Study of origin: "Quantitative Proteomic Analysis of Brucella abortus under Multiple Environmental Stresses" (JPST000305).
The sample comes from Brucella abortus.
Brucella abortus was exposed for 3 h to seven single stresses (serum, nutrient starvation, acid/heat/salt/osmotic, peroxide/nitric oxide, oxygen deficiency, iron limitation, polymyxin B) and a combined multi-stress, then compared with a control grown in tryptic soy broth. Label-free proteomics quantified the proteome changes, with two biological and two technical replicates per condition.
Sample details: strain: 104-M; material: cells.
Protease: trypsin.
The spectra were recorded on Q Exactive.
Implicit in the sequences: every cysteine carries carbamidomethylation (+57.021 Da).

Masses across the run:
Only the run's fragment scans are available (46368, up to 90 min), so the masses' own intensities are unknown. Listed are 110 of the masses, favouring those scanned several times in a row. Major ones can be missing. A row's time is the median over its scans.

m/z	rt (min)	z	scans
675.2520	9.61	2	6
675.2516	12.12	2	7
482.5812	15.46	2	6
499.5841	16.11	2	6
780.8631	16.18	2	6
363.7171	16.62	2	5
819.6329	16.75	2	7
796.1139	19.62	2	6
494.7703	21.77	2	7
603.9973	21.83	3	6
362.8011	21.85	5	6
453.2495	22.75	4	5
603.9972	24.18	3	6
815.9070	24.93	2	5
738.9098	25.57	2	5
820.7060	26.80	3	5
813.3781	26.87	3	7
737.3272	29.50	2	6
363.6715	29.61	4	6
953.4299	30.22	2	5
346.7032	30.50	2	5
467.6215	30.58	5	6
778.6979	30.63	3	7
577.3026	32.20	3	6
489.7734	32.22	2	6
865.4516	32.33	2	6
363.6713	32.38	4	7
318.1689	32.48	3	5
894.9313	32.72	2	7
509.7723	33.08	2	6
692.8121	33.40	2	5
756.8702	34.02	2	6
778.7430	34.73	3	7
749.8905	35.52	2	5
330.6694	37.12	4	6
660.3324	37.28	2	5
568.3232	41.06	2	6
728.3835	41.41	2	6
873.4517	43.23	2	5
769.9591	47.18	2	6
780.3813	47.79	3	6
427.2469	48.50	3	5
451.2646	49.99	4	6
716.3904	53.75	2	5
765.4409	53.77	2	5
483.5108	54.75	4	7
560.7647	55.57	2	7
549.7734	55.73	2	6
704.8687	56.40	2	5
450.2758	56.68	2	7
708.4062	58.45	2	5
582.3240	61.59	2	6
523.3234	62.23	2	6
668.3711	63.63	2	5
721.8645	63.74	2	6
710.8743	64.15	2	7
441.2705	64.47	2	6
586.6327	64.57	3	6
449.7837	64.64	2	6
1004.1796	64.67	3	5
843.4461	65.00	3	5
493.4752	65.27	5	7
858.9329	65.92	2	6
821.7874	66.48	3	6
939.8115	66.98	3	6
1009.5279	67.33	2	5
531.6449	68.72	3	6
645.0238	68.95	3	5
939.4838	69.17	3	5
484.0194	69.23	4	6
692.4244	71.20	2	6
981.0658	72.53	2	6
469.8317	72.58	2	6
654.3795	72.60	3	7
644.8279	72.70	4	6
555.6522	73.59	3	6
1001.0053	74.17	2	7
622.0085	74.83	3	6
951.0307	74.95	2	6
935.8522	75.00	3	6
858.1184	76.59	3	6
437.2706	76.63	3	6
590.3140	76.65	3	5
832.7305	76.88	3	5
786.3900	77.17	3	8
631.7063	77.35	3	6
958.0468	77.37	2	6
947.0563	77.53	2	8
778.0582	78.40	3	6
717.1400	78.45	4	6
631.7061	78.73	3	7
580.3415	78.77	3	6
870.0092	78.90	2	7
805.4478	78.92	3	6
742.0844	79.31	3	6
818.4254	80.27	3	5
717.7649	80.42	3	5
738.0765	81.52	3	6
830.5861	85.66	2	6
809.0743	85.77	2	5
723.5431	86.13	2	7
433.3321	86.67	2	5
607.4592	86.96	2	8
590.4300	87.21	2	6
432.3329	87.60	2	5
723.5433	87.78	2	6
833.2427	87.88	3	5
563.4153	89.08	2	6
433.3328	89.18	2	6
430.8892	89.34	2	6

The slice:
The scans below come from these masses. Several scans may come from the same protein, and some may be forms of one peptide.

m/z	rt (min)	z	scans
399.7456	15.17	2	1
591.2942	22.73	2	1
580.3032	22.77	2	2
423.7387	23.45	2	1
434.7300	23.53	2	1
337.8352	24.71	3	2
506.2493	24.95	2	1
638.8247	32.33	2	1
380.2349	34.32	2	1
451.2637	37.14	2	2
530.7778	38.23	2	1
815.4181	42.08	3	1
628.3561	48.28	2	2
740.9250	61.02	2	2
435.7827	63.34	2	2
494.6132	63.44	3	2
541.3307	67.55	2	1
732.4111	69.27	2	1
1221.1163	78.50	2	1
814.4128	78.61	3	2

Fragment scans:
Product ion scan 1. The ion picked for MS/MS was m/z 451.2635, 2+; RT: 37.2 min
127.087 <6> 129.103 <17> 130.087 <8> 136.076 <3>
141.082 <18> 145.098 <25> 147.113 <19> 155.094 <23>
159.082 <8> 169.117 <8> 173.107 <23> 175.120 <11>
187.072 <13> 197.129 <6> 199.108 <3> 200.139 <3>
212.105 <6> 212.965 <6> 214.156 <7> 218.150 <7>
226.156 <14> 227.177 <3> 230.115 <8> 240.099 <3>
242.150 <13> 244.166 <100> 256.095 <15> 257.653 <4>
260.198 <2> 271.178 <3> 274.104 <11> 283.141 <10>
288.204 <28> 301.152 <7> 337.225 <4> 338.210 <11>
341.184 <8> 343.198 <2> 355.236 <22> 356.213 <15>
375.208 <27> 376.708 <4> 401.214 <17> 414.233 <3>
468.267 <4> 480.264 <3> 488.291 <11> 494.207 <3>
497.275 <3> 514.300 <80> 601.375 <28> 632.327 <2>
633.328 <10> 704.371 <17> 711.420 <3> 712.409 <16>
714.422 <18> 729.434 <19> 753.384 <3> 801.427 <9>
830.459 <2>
What it could be: {"ATQLLMPK": "99%"}
Ions assigned:
129.103: y1-H2O
130.087: y1-NH3
145.098: a2
147.113: y1
226.156: y2-H2O
244.166: y2
283.141: b3-H2O
301.152: b3
343.198: int TQL
355.236: int QLL
375.208: y3
414.233: b4
488.291: y4
601.375: y5
712.409: y6-NH3
729.434: y6

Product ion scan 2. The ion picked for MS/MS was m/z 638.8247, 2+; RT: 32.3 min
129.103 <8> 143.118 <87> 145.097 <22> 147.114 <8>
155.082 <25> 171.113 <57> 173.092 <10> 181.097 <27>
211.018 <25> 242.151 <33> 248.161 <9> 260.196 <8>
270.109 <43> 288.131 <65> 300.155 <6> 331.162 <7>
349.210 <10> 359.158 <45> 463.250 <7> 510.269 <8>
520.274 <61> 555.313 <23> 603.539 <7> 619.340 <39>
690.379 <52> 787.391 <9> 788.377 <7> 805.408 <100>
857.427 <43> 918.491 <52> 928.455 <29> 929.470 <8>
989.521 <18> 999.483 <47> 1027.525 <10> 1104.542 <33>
What it could be: {"ATDALDAVGNTTK": "99%"}
Ions assigned:
129.103: y1-H2O
143.118: int AV-CO
145.097: a2
147.114: y1
155.082: b2-H2O
171.113: int AV
173.092: b2
248.161: y2
270.109: b3-H2O
300.155: int DAL
331.162: a4
349.210: y3
359.158: b4
463.250: y4
520.274: y5
619.340: y6
690.379: y7
787.391: y8-H2O
788.377: y8-NH3
805.408: y8
918.491: y9
989.521: y10
1104.542: y11

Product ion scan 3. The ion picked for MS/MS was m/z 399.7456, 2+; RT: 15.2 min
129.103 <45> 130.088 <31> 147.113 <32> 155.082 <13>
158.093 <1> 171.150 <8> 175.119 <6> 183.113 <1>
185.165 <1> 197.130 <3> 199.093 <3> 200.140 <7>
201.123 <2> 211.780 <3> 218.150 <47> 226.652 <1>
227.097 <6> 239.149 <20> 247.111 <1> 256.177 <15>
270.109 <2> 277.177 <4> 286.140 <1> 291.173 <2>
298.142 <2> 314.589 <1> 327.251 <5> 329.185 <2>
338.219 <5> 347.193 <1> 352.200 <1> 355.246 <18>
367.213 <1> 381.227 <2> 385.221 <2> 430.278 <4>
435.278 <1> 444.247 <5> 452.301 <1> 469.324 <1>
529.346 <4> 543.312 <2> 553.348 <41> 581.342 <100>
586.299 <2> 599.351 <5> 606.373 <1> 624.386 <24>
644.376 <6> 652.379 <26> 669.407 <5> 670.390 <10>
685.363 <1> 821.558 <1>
What it could be: {"VRVPEAK": "99%"}
Ions assigned:
129.103: y1-H2O
130.088: y1-NH3
147.113: y1
197.130: int VP
200.140: y2-H2O
201.123: y2-NH3
218.150: y2
226.652: b4 2+
239.149: b2-NH3
256.177: b2
291.173: b5 2+
298.142: int PEA
327.251: a3
329.185: y3-H2O
338.219: b3-NH3
347.193: y3
355.246: b3
435.278: b4-NH3
444.247: y4
452.301: b4
543.312: y5
553.348: a5
581.342: b5
624.386: a6
652.379: b6

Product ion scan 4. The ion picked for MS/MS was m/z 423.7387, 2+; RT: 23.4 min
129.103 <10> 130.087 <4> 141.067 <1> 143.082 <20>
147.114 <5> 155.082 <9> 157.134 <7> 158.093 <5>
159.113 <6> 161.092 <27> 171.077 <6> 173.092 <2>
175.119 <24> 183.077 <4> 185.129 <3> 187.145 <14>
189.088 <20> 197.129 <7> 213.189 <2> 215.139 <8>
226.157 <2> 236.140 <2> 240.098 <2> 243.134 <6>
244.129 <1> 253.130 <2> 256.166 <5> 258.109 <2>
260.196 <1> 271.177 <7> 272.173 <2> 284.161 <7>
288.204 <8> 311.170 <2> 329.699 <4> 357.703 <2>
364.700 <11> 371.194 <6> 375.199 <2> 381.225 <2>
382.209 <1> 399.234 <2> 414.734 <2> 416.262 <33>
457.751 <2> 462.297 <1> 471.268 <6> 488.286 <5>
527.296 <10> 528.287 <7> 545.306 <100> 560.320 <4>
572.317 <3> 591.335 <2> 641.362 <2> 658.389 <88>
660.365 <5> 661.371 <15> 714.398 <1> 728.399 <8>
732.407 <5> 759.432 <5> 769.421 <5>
What it could be: {"STIEQIR": "99%"}
Ions assigned:
158.093: y1-NH3
161.092: a2
171.077: b2-H2O
175.119: y1
187.145: int TI-CO
189.088: b2
197.129: int TI-H2O
215.139: int TI
240.098: int EQ-H2O
243.134: int IE
258.109: int EQ
271.177: y2-NH3
284.161: b3-H2O
288.204: y2
329.699: y5 2+
371.194: int IEQ
399.234: y3-NH3
414.734: parent-H2O 2+
416.262: y3
527.296: y4-H2O
545.306: y4
641.362: y5-NH3
658.389: y5
759.432: y6

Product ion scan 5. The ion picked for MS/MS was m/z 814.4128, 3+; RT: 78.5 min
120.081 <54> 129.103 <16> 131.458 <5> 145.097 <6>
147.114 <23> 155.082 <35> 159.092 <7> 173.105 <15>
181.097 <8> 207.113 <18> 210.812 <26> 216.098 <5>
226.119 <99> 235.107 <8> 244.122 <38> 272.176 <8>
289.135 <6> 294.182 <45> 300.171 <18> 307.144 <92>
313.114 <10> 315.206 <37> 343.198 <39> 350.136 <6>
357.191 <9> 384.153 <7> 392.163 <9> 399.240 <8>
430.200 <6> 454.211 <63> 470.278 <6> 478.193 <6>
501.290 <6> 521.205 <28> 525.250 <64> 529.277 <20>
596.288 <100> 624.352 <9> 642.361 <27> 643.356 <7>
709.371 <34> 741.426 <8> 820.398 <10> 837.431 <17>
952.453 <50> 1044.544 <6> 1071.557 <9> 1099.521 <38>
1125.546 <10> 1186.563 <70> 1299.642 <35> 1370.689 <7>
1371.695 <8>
What it could be: {"ATAVWLVDNTALSFDQIAAFCK": "99%"}
Ions assigned:
120.081: F immonium
129.103: y1-H2O
145.097: a2
147.114: y1
155.082: b2-H2O
159.092: W immonium
207.113: int SF-CO
216.098: int NT
226.119: b3-H2O
235.107: int SF
272.176: int WL-CO
289.135: y2-H2O
300.171: int WL
307.144: y2
315.206: a4
343.198: b4
350.136: int SFD
357.191: int AVW
399.240: int VWL
454.211: y3
470.278: int AVWL
478.193: int SFDQ
525.250: y4
529.277: b5
596.288: y5
624.352: b6-H2O
642.361: b6
709.371: y6
741.426: b7
820.398: y7-NH3
837.431: y7
952.453: y8
1071.557: b10
1099.521: y9
1186.563: y10
1299.642: y11
1370.689: y12
1371.695: y12 isotope

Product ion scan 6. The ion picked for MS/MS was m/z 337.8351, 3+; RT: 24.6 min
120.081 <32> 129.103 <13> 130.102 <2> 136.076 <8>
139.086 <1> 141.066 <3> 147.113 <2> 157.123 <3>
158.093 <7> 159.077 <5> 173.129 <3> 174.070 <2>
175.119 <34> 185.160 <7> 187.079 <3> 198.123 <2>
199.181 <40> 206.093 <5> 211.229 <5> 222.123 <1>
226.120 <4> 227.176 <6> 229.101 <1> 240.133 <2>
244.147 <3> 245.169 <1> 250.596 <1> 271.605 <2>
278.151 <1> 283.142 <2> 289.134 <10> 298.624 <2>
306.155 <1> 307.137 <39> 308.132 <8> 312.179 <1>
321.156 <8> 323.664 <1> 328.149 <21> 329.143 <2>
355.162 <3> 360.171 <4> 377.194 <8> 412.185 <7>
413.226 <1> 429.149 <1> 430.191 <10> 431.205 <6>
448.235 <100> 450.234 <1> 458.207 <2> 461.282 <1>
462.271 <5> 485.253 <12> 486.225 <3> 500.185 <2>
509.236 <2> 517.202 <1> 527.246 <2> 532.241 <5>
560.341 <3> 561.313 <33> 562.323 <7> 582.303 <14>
What it could be: {"GEKDPFYR": "90%"}
Ions assigned:
120.081: F immonium
136.076: Y immonium
158.093: y1-NH3
159.077: a2
175.119: y1
283.142: y4-NH3 2+
321.156: y2-NH3
329.143: b6-NH3 2+
412.185: b4-H2O
430.191: b4
485.253: y3
509.236: b5-H2O
527.246: b5
582.303: y4

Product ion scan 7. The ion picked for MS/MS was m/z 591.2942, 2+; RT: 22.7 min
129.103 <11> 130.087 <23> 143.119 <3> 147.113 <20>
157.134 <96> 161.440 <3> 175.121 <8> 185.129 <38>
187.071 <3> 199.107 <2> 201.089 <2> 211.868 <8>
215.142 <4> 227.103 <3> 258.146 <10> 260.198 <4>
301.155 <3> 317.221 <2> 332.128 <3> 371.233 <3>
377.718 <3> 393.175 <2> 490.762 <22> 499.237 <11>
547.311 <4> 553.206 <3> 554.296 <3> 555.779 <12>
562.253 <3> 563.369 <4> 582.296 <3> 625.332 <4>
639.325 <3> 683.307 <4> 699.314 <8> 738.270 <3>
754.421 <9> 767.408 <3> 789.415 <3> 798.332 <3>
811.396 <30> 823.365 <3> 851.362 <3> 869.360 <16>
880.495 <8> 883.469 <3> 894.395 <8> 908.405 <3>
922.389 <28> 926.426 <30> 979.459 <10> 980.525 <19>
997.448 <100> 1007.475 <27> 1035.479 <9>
What it could be: {"AIADGEASQGIK plus a sodium ion in place of a proton (+21.982 Da), site not determined": "90%"}
Ions assigned:
129.103: y1-H2O
130.087: y1-NH3
147.113: y1
157.134: a2
185.129: b2
187.071: int GE
201.089: int EA
260.198: y2
317.221: y3
393.175: b4
499.237: y10 2+
555.779: y11 2+
582.296: parent-H2O 2+
789.415: y8
894.395: a10
908.405: y9-H2O
922.389: b10
926.426: y9
979.459: y10-H2O
997.448: y10
1035.479: b11

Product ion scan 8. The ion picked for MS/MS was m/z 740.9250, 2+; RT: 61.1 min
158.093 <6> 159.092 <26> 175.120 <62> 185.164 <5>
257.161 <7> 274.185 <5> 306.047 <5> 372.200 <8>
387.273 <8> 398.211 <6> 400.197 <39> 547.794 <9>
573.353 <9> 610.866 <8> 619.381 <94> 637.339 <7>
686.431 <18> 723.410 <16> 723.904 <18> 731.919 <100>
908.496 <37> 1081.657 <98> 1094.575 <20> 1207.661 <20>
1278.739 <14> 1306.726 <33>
What it could be: {"QDRPNAILWLVR": "99%"}
Ions assigned:
158.093: y1-NH3
159.092: W immonium
175.120: y1
257.161: y2-NH3
274.185: y2
372.200: a3
387.273: y3
398.211: b7 2+
400.197: b3
547.794: b9 2+
573.353: y4
610.866: y10-NH3 2+
619.381: y10 2+
686.431: y5
731.919: parent-H2O 2+
908.496: b8
1081.657: y9
1094.575: b9
1207.661: b10
1278.739: a11
1306.726: b11

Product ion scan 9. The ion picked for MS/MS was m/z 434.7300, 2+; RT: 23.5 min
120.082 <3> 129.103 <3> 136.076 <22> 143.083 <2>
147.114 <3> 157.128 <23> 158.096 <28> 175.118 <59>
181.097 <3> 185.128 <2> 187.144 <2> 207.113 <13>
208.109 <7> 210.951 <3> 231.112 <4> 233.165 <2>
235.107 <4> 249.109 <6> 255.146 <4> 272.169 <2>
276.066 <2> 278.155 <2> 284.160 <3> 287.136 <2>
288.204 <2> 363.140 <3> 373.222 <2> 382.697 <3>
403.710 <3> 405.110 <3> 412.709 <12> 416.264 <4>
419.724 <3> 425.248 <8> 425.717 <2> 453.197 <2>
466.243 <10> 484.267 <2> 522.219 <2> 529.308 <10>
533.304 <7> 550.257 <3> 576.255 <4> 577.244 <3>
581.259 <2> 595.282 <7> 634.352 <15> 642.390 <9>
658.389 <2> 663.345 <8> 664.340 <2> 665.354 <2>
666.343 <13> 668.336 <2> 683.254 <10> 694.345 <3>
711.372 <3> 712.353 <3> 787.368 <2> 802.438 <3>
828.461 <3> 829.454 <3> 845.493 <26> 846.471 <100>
Compared with scan 4, the neutral mass is about 21.98 Da heavier. Shared peaks include scan 4's y1, y2 and y3.
What it could be: {"STIEQIR, carrying a sodium ion in place of a proton (+21.982 Da) at an undetermined site": "85%"}
Ions assigned:
175.118: y1
284.160: b3-H2O
288.204: y2
382.697: y6-NH3 2+
416.264: y3
425.717: parent-H2O 2+
453.197: b4
550.257: y4-NH3
581.259: b5
663.345: y5-NH3
666.343: a6
694.345: b6

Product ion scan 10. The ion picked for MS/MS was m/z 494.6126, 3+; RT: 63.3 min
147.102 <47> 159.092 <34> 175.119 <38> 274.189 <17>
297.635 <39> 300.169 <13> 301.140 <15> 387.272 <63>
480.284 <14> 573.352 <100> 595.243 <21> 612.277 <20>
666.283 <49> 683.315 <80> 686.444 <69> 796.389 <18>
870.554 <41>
Compared with scan 8, the neutral mass is about 0.98 Da heavier. Shared peaks include scan 8's y1, y2, y3, y4 and y5.
What it could be: {"QDRPN(deam)AILWLVR": "95%"}
Ions assigned:
159.092: W immonium
175.119: y1
274.189: y2
297.635: b5-H2O 2+
300.169: int LW
387.272: y3
573.352: y4
595.243: b5-NH3
612.277: b5
666.283: b6-NH3
683.315: b6
686.444: y5
796.389: b7
870.554: y7

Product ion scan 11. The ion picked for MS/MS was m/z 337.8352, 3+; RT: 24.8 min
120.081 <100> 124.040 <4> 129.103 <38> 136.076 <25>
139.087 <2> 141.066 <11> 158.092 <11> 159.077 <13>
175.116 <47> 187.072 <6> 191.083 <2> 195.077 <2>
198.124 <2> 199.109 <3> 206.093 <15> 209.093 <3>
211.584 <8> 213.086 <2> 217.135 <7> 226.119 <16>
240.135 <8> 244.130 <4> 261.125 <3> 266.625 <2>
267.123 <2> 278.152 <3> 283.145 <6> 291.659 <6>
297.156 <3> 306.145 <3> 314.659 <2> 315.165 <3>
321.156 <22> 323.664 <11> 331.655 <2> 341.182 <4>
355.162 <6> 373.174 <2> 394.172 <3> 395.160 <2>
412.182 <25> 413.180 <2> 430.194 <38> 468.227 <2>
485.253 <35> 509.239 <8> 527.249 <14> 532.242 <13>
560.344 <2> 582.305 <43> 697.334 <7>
The same precursor as scan 6 and at about the same time. The peaks in common include that scan's b4, b5, y1, y3 and y4.
What it could be: {"GEKDPFYR": "99%"}
Ions assigned:
120.081: F immonium
136.076: Y immonium
158.092: y1-NH3
159.077: a2
175.116: y1
187.072: b2
213.086: int DP
244.130: int KD
283.145: y4-NH3 2+
291.659: y4 2+
297.156: b3-H2O
315.165: b3
321.156: y2-NH3
341.182: int KDP
355.162: int EKD-H2O
373.174: int EKD
412.182: b4-H2O
430.194: b4
468.227: y3-NH3
485.253: y3
509.239: b5-H2O
527.249: b5
582.305: y4
697.334: y5

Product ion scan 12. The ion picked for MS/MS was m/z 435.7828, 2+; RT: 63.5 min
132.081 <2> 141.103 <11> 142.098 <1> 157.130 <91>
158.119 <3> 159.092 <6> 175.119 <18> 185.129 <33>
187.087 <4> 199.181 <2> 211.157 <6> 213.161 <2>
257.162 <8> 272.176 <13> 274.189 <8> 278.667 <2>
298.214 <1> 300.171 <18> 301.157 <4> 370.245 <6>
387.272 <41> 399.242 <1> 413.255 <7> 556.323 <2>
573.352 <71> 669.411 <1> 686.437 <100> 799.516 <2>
Compared with scan 8, this peptide measures about 610.28 Da lighter. Shared peaks include scan 8's y1, y2, y3, y4 and y5. Moved by the same mass: scan 8's b8 to 298.214 (b3 here).
What it could be: {"AILWLVR": "99%"}
Ions assigned:
159.092: W immonium
175.119: y1
185.129: b2
213.161: int LV
257.162: y2-NH3
272.176: int LW-CO
274.189: y2
278.667: y4-NH3 2+
298.214: b3
300.171: int LW
370.245: y3-NH3
387.272: y3
399.242: int WLV
413.255: int ILW
556.323: y4-NH3
573.352: y4
669.411: y5-NH3
686.437: y5
799.516: y6

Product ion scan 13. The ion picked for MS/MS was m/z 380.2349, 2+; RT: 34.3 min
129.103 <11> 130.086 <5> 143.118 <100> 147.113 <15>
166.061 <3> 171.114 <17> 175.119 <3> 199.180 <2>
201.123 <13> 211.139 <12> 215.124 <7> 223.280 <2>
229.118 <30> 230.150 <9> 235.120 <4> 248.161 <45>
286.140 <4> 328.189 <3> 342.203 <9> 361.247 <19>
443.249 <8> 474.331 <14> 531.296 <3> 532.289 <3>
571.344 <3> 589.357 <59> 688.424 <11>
What it could be: {"AVDLLTK": "99%"}
Ions assigned:
129.103: y1-H2O
130.086: y1-NH3
143.118: a2
147.113: y1
171.114: b2
201.123: int DL-CO
229.118: int DL
230.150: y2-H2O
248.161: y2
286.140: b3
328.189: int VDL
342.203: int DLL
361.247: y3
443.249: int DLLT
474.331: y4
571.344: y5-H2O
589.357: y5
688.424: y6

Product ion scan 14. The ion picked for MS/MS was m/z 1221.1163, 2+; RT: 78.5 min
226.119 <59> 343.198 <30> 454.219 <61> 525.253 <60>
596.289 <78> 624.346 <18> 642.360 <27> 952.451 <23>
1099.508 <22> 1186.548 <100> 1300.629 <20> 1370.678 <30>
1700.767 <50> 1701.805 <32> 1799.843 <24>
The same neutral mass as scan 5, in a different charge state and at about the same time. The peaks in common include scan 5's b6, y3, y4, y5, y8, y9, y10 and y12.
What it could be: {"ATAVWLVDNTALSFDQIAAFCK": "90%"}
Ions assigned:
226.119: b3-H2O
343.198: b4
454.219: y3
525.253: y4
596.289: y5
624.346: b6-H2O
642.360: b6
952.451: y8
1099.508: y9
1186.548: y10
1370.678: y12
1700.767: y15
1799.843: y16

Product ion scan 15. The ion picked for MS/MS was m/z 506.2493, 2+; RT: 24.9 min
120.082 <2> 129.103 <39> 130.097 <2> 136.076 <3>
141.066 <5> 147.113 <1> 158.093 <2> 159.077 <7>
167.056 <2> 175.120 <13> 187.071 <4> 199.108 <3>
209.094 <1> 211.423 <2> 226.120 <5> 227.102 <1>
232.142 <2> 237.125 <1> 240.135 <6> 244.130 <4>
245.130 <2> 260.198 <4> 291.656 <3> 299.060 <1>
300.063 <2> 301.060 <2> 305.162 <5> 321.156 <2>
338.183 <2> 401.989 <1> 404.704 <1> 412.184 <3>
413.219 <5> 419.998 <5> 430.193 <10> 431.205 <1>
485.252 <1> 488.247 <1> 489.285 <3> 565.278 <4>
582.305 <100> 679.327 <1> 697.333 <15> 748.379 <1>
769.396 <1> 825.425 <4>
The same neutral mass as scan 11, at another charge and at about the same time. Recurring here: that scan's b2, b4, y1, y3, y4, y4 2+ and y5.
What it could be: {"GEKDPFYR": "99%"}
Ions assigned:
120.082: F immonium
136.076: Y immonium
158.093: y1-NH3
159.077: a2
175.120: y1
187.071: b2
244.130: int KD
245.130: int PF
291.656: y4 2+
321.156: y2-NH3
338.183: y2
404.704: y6-NH3 2+
412.184: b4-H2O
413.219: y6 2+
430.193: b4
485.252: y3
565.278: y4-NH3
582.305: y4
679.327: y5-H2O
697.333: y5
825.425: y6

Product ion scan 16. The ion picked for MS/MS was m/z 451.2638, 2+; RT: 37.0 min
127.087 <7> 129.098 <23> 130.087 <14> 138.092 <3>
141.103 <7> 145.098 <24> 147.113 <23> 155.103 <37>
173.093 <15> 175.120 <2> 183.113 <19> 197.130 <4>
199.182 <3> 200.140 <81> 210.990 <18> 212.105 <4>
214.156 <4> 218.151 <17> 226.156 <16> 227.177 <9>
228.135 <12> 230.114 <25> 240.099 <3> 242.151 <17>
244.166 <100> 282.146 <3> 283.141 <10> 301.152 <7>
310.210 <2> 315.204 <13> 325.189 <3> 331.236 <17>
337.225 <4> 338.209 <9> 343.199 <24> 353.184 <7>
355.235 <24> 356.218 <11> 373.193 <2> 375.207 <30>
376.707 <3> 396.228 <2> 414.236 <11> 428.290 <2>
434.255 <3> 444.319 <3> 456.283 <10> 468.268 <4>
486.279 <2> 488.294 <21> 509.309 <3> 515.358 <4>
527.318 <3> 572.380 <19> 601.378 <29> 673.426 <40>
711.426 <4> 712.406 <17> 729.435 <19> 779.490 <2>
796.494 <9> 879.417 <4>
Same precursor as scan 1 and at about the same time. Recurring here: that scan's b3, b4, y1, y2, y3, y4, y5 and y6.
What it could be: {"ATQLLMPK": "99%"}
Ions assigned:
130.087: y1-NH3
145.098: a2
147.113: y1
173.093: b2
226.156: y2-H2O
244.166: y2
283.141: b3-H2O
301.152: b3
325.189: int TQL-H2O
343.199: int TQL
355.235: int QLL
375.207: y3
396.228: b4-H2O
414.236: b4
456.283: int TQLL
486.279: int QLLM
488.294: y4
509.309: b5-H2O
527.318: b5
601.378: y5
712.406: y6-NH3
729.435: y6
Likely interfering peptide: NLTGAIIAK, charge 2, m/z 450.78; its peaks: y2 218.151, b2 228.135, y3 331.236, y4 444.319, y5 515.358, y6 572.380, y7 673.426

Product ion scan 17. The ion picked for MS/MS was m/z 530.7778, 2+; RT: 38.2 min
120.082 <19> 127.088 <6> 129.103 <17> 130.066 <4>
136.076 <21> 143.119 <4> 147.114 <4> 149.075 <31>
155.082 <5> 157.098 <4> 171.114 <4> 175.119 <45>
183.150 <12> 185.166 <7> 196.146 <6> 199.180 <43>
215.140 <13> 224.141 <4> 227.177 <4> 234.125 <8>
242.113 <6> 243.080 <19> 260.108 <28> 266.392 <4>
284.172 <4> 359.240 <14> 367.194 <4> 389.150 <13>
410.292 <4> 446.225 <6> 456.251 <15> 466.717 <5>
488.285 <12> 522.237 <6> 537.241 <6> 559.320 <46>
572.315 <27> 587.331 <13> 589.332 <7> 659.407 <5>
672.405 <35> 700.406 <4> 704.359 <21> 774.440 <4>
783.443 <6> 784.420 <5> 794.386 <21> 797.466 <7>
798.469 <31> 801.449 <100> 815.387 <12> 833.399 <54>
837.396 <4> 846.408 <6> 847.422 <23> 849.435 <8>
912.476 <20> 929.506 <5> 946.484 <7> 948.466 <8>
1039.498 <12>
What it could be: {"MQEIAEAIR": "99%"}
Ions assigned:
175.119: y1
243.080: b2-NH3
260.108: b2
359.240: y3
389.150: b3
456.251: y8-H2O 2+
488.285: y4
559.320: y5
672.405: y6
783.443: y7-H2O
784.420: y7-NH3
801.449: y7
912.476: y8-NH3
929.506: y8

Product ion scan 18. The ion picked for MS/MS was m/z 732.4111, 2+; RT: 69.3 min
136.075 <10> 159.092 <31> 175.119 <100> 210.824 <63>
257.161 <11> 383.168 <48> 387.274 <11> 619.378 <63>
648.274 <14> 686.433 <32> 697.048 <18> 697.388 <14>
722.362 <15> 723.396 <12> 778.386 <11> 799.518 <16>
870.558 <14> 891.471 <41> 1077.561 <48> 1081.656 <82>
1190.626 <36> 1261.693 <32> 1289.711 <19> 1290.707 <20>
Against scan 8, this peptide measures about 17.03 Da lighter. The peaks in common include scan 8's y1, y3, y5, y9 and y10 2+. Shifted by that mass: scan 8's b3 to 383.168, b8 to 891.471, b9 to 1077.561, b10 to 1190.626, b11 to 1289.711.
What it could be: {"(pyro)-QDRPNAILWLVR": "99%"}
Ions assigned:
159.092: W immonium
175.119: y1
257.161: y2-NH3
383.168: b3
387.274: y3
619.378: y10 2+
648.274: b6-NH3
686.433: y5
723.396: parent-H2O 2+
778.386: b7
799.518: y6
870.558: y7
891.471: b8
1077.561: b9
1081.656: y9
1190.626: b10
1289.711: b11
1290.707: b11 isotope

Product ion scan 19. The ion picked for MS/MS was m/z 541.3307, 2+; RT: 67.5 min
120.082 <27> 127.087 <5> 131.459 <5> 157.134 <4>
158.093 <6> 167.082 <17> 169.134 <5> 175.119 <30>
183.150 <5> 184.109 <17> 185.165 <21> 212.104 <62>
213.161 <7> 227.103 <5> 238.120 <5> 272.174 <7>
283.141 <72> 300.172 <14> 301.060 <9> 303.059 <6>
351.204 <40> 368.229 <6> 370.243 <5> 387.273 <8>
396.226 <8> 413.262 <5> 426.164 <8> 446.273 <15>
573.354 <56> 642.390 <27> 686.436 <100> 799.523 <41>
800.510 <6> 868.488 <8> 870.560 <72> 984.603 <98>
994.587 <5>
Relative to scan 12, the neutral mass is about 211.10 Da heavier. The peaks in common include scan 12's y1, y3, y4, y5 and y6. Shifted by that mass: that scan's b2 to 396.226 (b4 here).
What it could be: {"PNAILWLVR": "99%"}
Ions assigned:
158.093: y1-NH3
175.119: y1
184.109: a2
185.165: int LV-CO
212.104: b2
213.161: int LV
283.141: b3
300.172: int LW
368.229: a4
370.243: y3-NH3
387.273: y3
396.226: b4
573.354: y4
686.436: y5
799.523: y6
870.560: y7
984.603: y8

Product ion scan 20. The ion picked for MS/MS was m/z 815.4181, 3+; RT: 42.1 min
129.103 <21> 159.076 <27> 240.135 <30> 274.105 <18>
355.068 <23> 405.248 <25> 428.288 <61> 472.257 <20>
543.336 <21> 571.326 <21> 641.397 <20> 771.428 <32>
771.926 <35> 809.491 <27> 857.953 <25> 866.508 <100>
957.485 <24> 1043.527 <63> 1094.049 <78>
What it could be: {"ASVTGDTVGDPYKDTAGPAVNPAIK": "90%"}
Ions assigned:
129.103: y1-H2O
159.076: b2
240.135: b3-H2O
274.105: int TGD
405.248: y8 2+
428.288: y4
641.397: y6
771.428: y15 2+
771.926: y15 2+ isotope
809.491: y8
866.508: y9
1043.527: y21 2+
1094.049: y22 2+

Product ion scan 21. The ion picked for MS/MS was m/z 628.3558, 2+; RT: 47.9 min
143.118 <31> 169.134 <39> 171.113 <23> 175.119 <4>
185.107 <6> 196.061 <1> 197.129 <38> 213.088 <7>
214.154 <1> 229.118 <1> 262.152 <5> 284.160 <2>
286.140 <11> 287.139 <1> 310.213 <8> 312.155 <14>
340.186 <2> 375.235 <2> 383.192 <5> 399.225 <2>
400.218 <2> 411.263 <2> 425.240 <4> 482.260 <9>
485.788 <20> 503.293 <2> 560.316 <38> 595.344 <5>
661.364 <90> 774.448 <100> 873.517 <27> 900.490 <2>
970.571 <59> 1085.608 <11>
What it could be: {"GLDPVITGQLSR": "99%"}
Ions assigned:
143.118: a2
169.134: int PV-CO
171.113: b2
175.119: y1
197.129: int PV
213.088: int DP
229.118: int LD
262.152: y2
286.140: b3
310.213: int PVI
312.155: int DPV
375.235: y3
383.192: b4
400.218: int ITGQ
411.263: int PVIT
425.240: int LDPV
482.260: b5
485.788: y9 2+
503.293: y4
560.316: y5
595.344: b6
661.364: y6
774.448: y7
873.517: y8
970.571: y9

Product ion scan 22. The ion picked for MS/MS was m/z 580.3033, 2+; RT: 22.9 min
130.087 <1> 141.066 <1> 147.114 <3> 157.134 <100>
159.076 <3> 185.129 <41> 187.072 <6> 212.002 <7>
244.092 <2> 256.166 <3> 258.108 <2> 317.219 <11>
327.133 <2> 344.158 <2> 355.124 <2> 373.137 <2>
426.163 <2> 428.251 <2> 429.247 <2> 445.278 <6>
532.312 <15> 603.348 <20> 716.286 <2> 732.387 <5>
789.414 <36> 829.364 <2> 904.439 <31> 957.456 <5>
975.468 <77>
Relative to scan 7, the neutral mass is about 21.98 Da lighter. Recurring here: that scan's b2, y1, y3 and y8. Shifted by that mass: that scan's y9 to 904.439, y10 to 975.468.
What it could be: {"AIADGEASQGIK": "99%"}
Ions assigned:
130.087: y1-NH3
141.066: int AS-H2O
147.114: y1
157.134: a2
159.076: int AS
185.129: b2
187.072: int AD
244.092: int ADG
256.166: b3
258.108: int GEA
317.219: y3
344.158: int ASQG
373.137: int ADGE
428.251: y4-NH3
445.278: y4
532.312: y5
603.348: y6
732.387: y7
789.414: y8
904.439: y9
975.468: y10

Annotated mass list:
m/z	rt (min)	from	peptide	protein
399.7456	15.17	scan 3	VRVPEAK	Cytoplasmic protein (Q57BE3)
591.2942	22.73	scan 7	AIADGEASQGIK, carrying a sodium ion in place of a proton (+21.982 Da) at an undetermined site	Cytoplasmic protein (Q57BE3)
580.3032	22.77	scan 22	AIADGEASQGIK	Cytoplasmic protein (Q57BE3)
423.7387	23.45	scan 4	STIEQIR	Cytoplasmic protein (Q57BE3)
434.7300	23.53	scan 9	STIEQIR, carrying a sodium ion in place of a proton (+21.982 Da) at an undetermined site	Cytoplasmic protein (Q57BE3)
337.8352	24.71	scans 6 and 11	GEKDPFYR	Cytoplasmic protein (Q57BE3)
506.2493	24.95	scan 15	GEKDPFYR	Cytoplasmic protein (Q57BE3)
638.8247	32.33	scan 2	ATDALDAVGNTTK	hppA
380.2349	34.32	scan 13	AVDLLTK	hppA
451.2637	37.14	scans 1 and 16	ATQLLMPK	Cytoplasmic protein (Q57BE3)
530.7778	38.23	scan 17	MQEIAEAIR	hppA
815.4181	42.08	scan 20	ASVTGDTVGDPYKDTAGPAVNPAIK	hppA
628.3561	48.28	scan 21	GLDPVITGQLSR	Cytoplasmic protein (Q57BE3)
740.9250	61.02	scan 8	QDRPNAILWLVR	Cytoplasmic protein (Q57BE3)
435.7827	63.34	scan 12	AILWLVR	Cytoplasmic protein (Q57BE3)
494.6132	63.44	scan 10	QDRPN(deam)AILWLVR	Cytoplasmic protein (Q57BE3)
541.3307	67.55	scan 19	PNAILWLVR	Cytoplasmic protein (Q57BE3)
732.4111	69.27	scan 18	(pyro)-QDRPNAILWLVR	Cytoplasmic protein (Q57BE3)
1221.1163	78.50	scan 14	ATAVWLVDNTALSFDQIAAFCK	Cytoplasmic protein (Q57BE3)
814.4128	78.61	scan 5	ATAVWLVDNTALSFDQIAAFCK	Cytoplasmic protein (Q57BE3)

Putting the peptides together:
- Scans 1, 3, 4, 5, 6, 7, 8, 9, 10, 11, 12, 14, 15, 16, 18, 19, 21 and 22: 10 peptides of Cytoplasmic protein (BruAb1_1722, Q57BE3). These scans cover residues 2-31, 39-62, 68-75, 83-89, 102-113 and 132-138 of its 229 residues.
- Scans 2, 13, 17 and 20: 4 peptides of K(+)-insensitive pyrophosphate-energized proton pump (hppA, Q57DX9). These scans cover residues 39-47, 459-471, 580-586 and 677-701 of its 718 residues.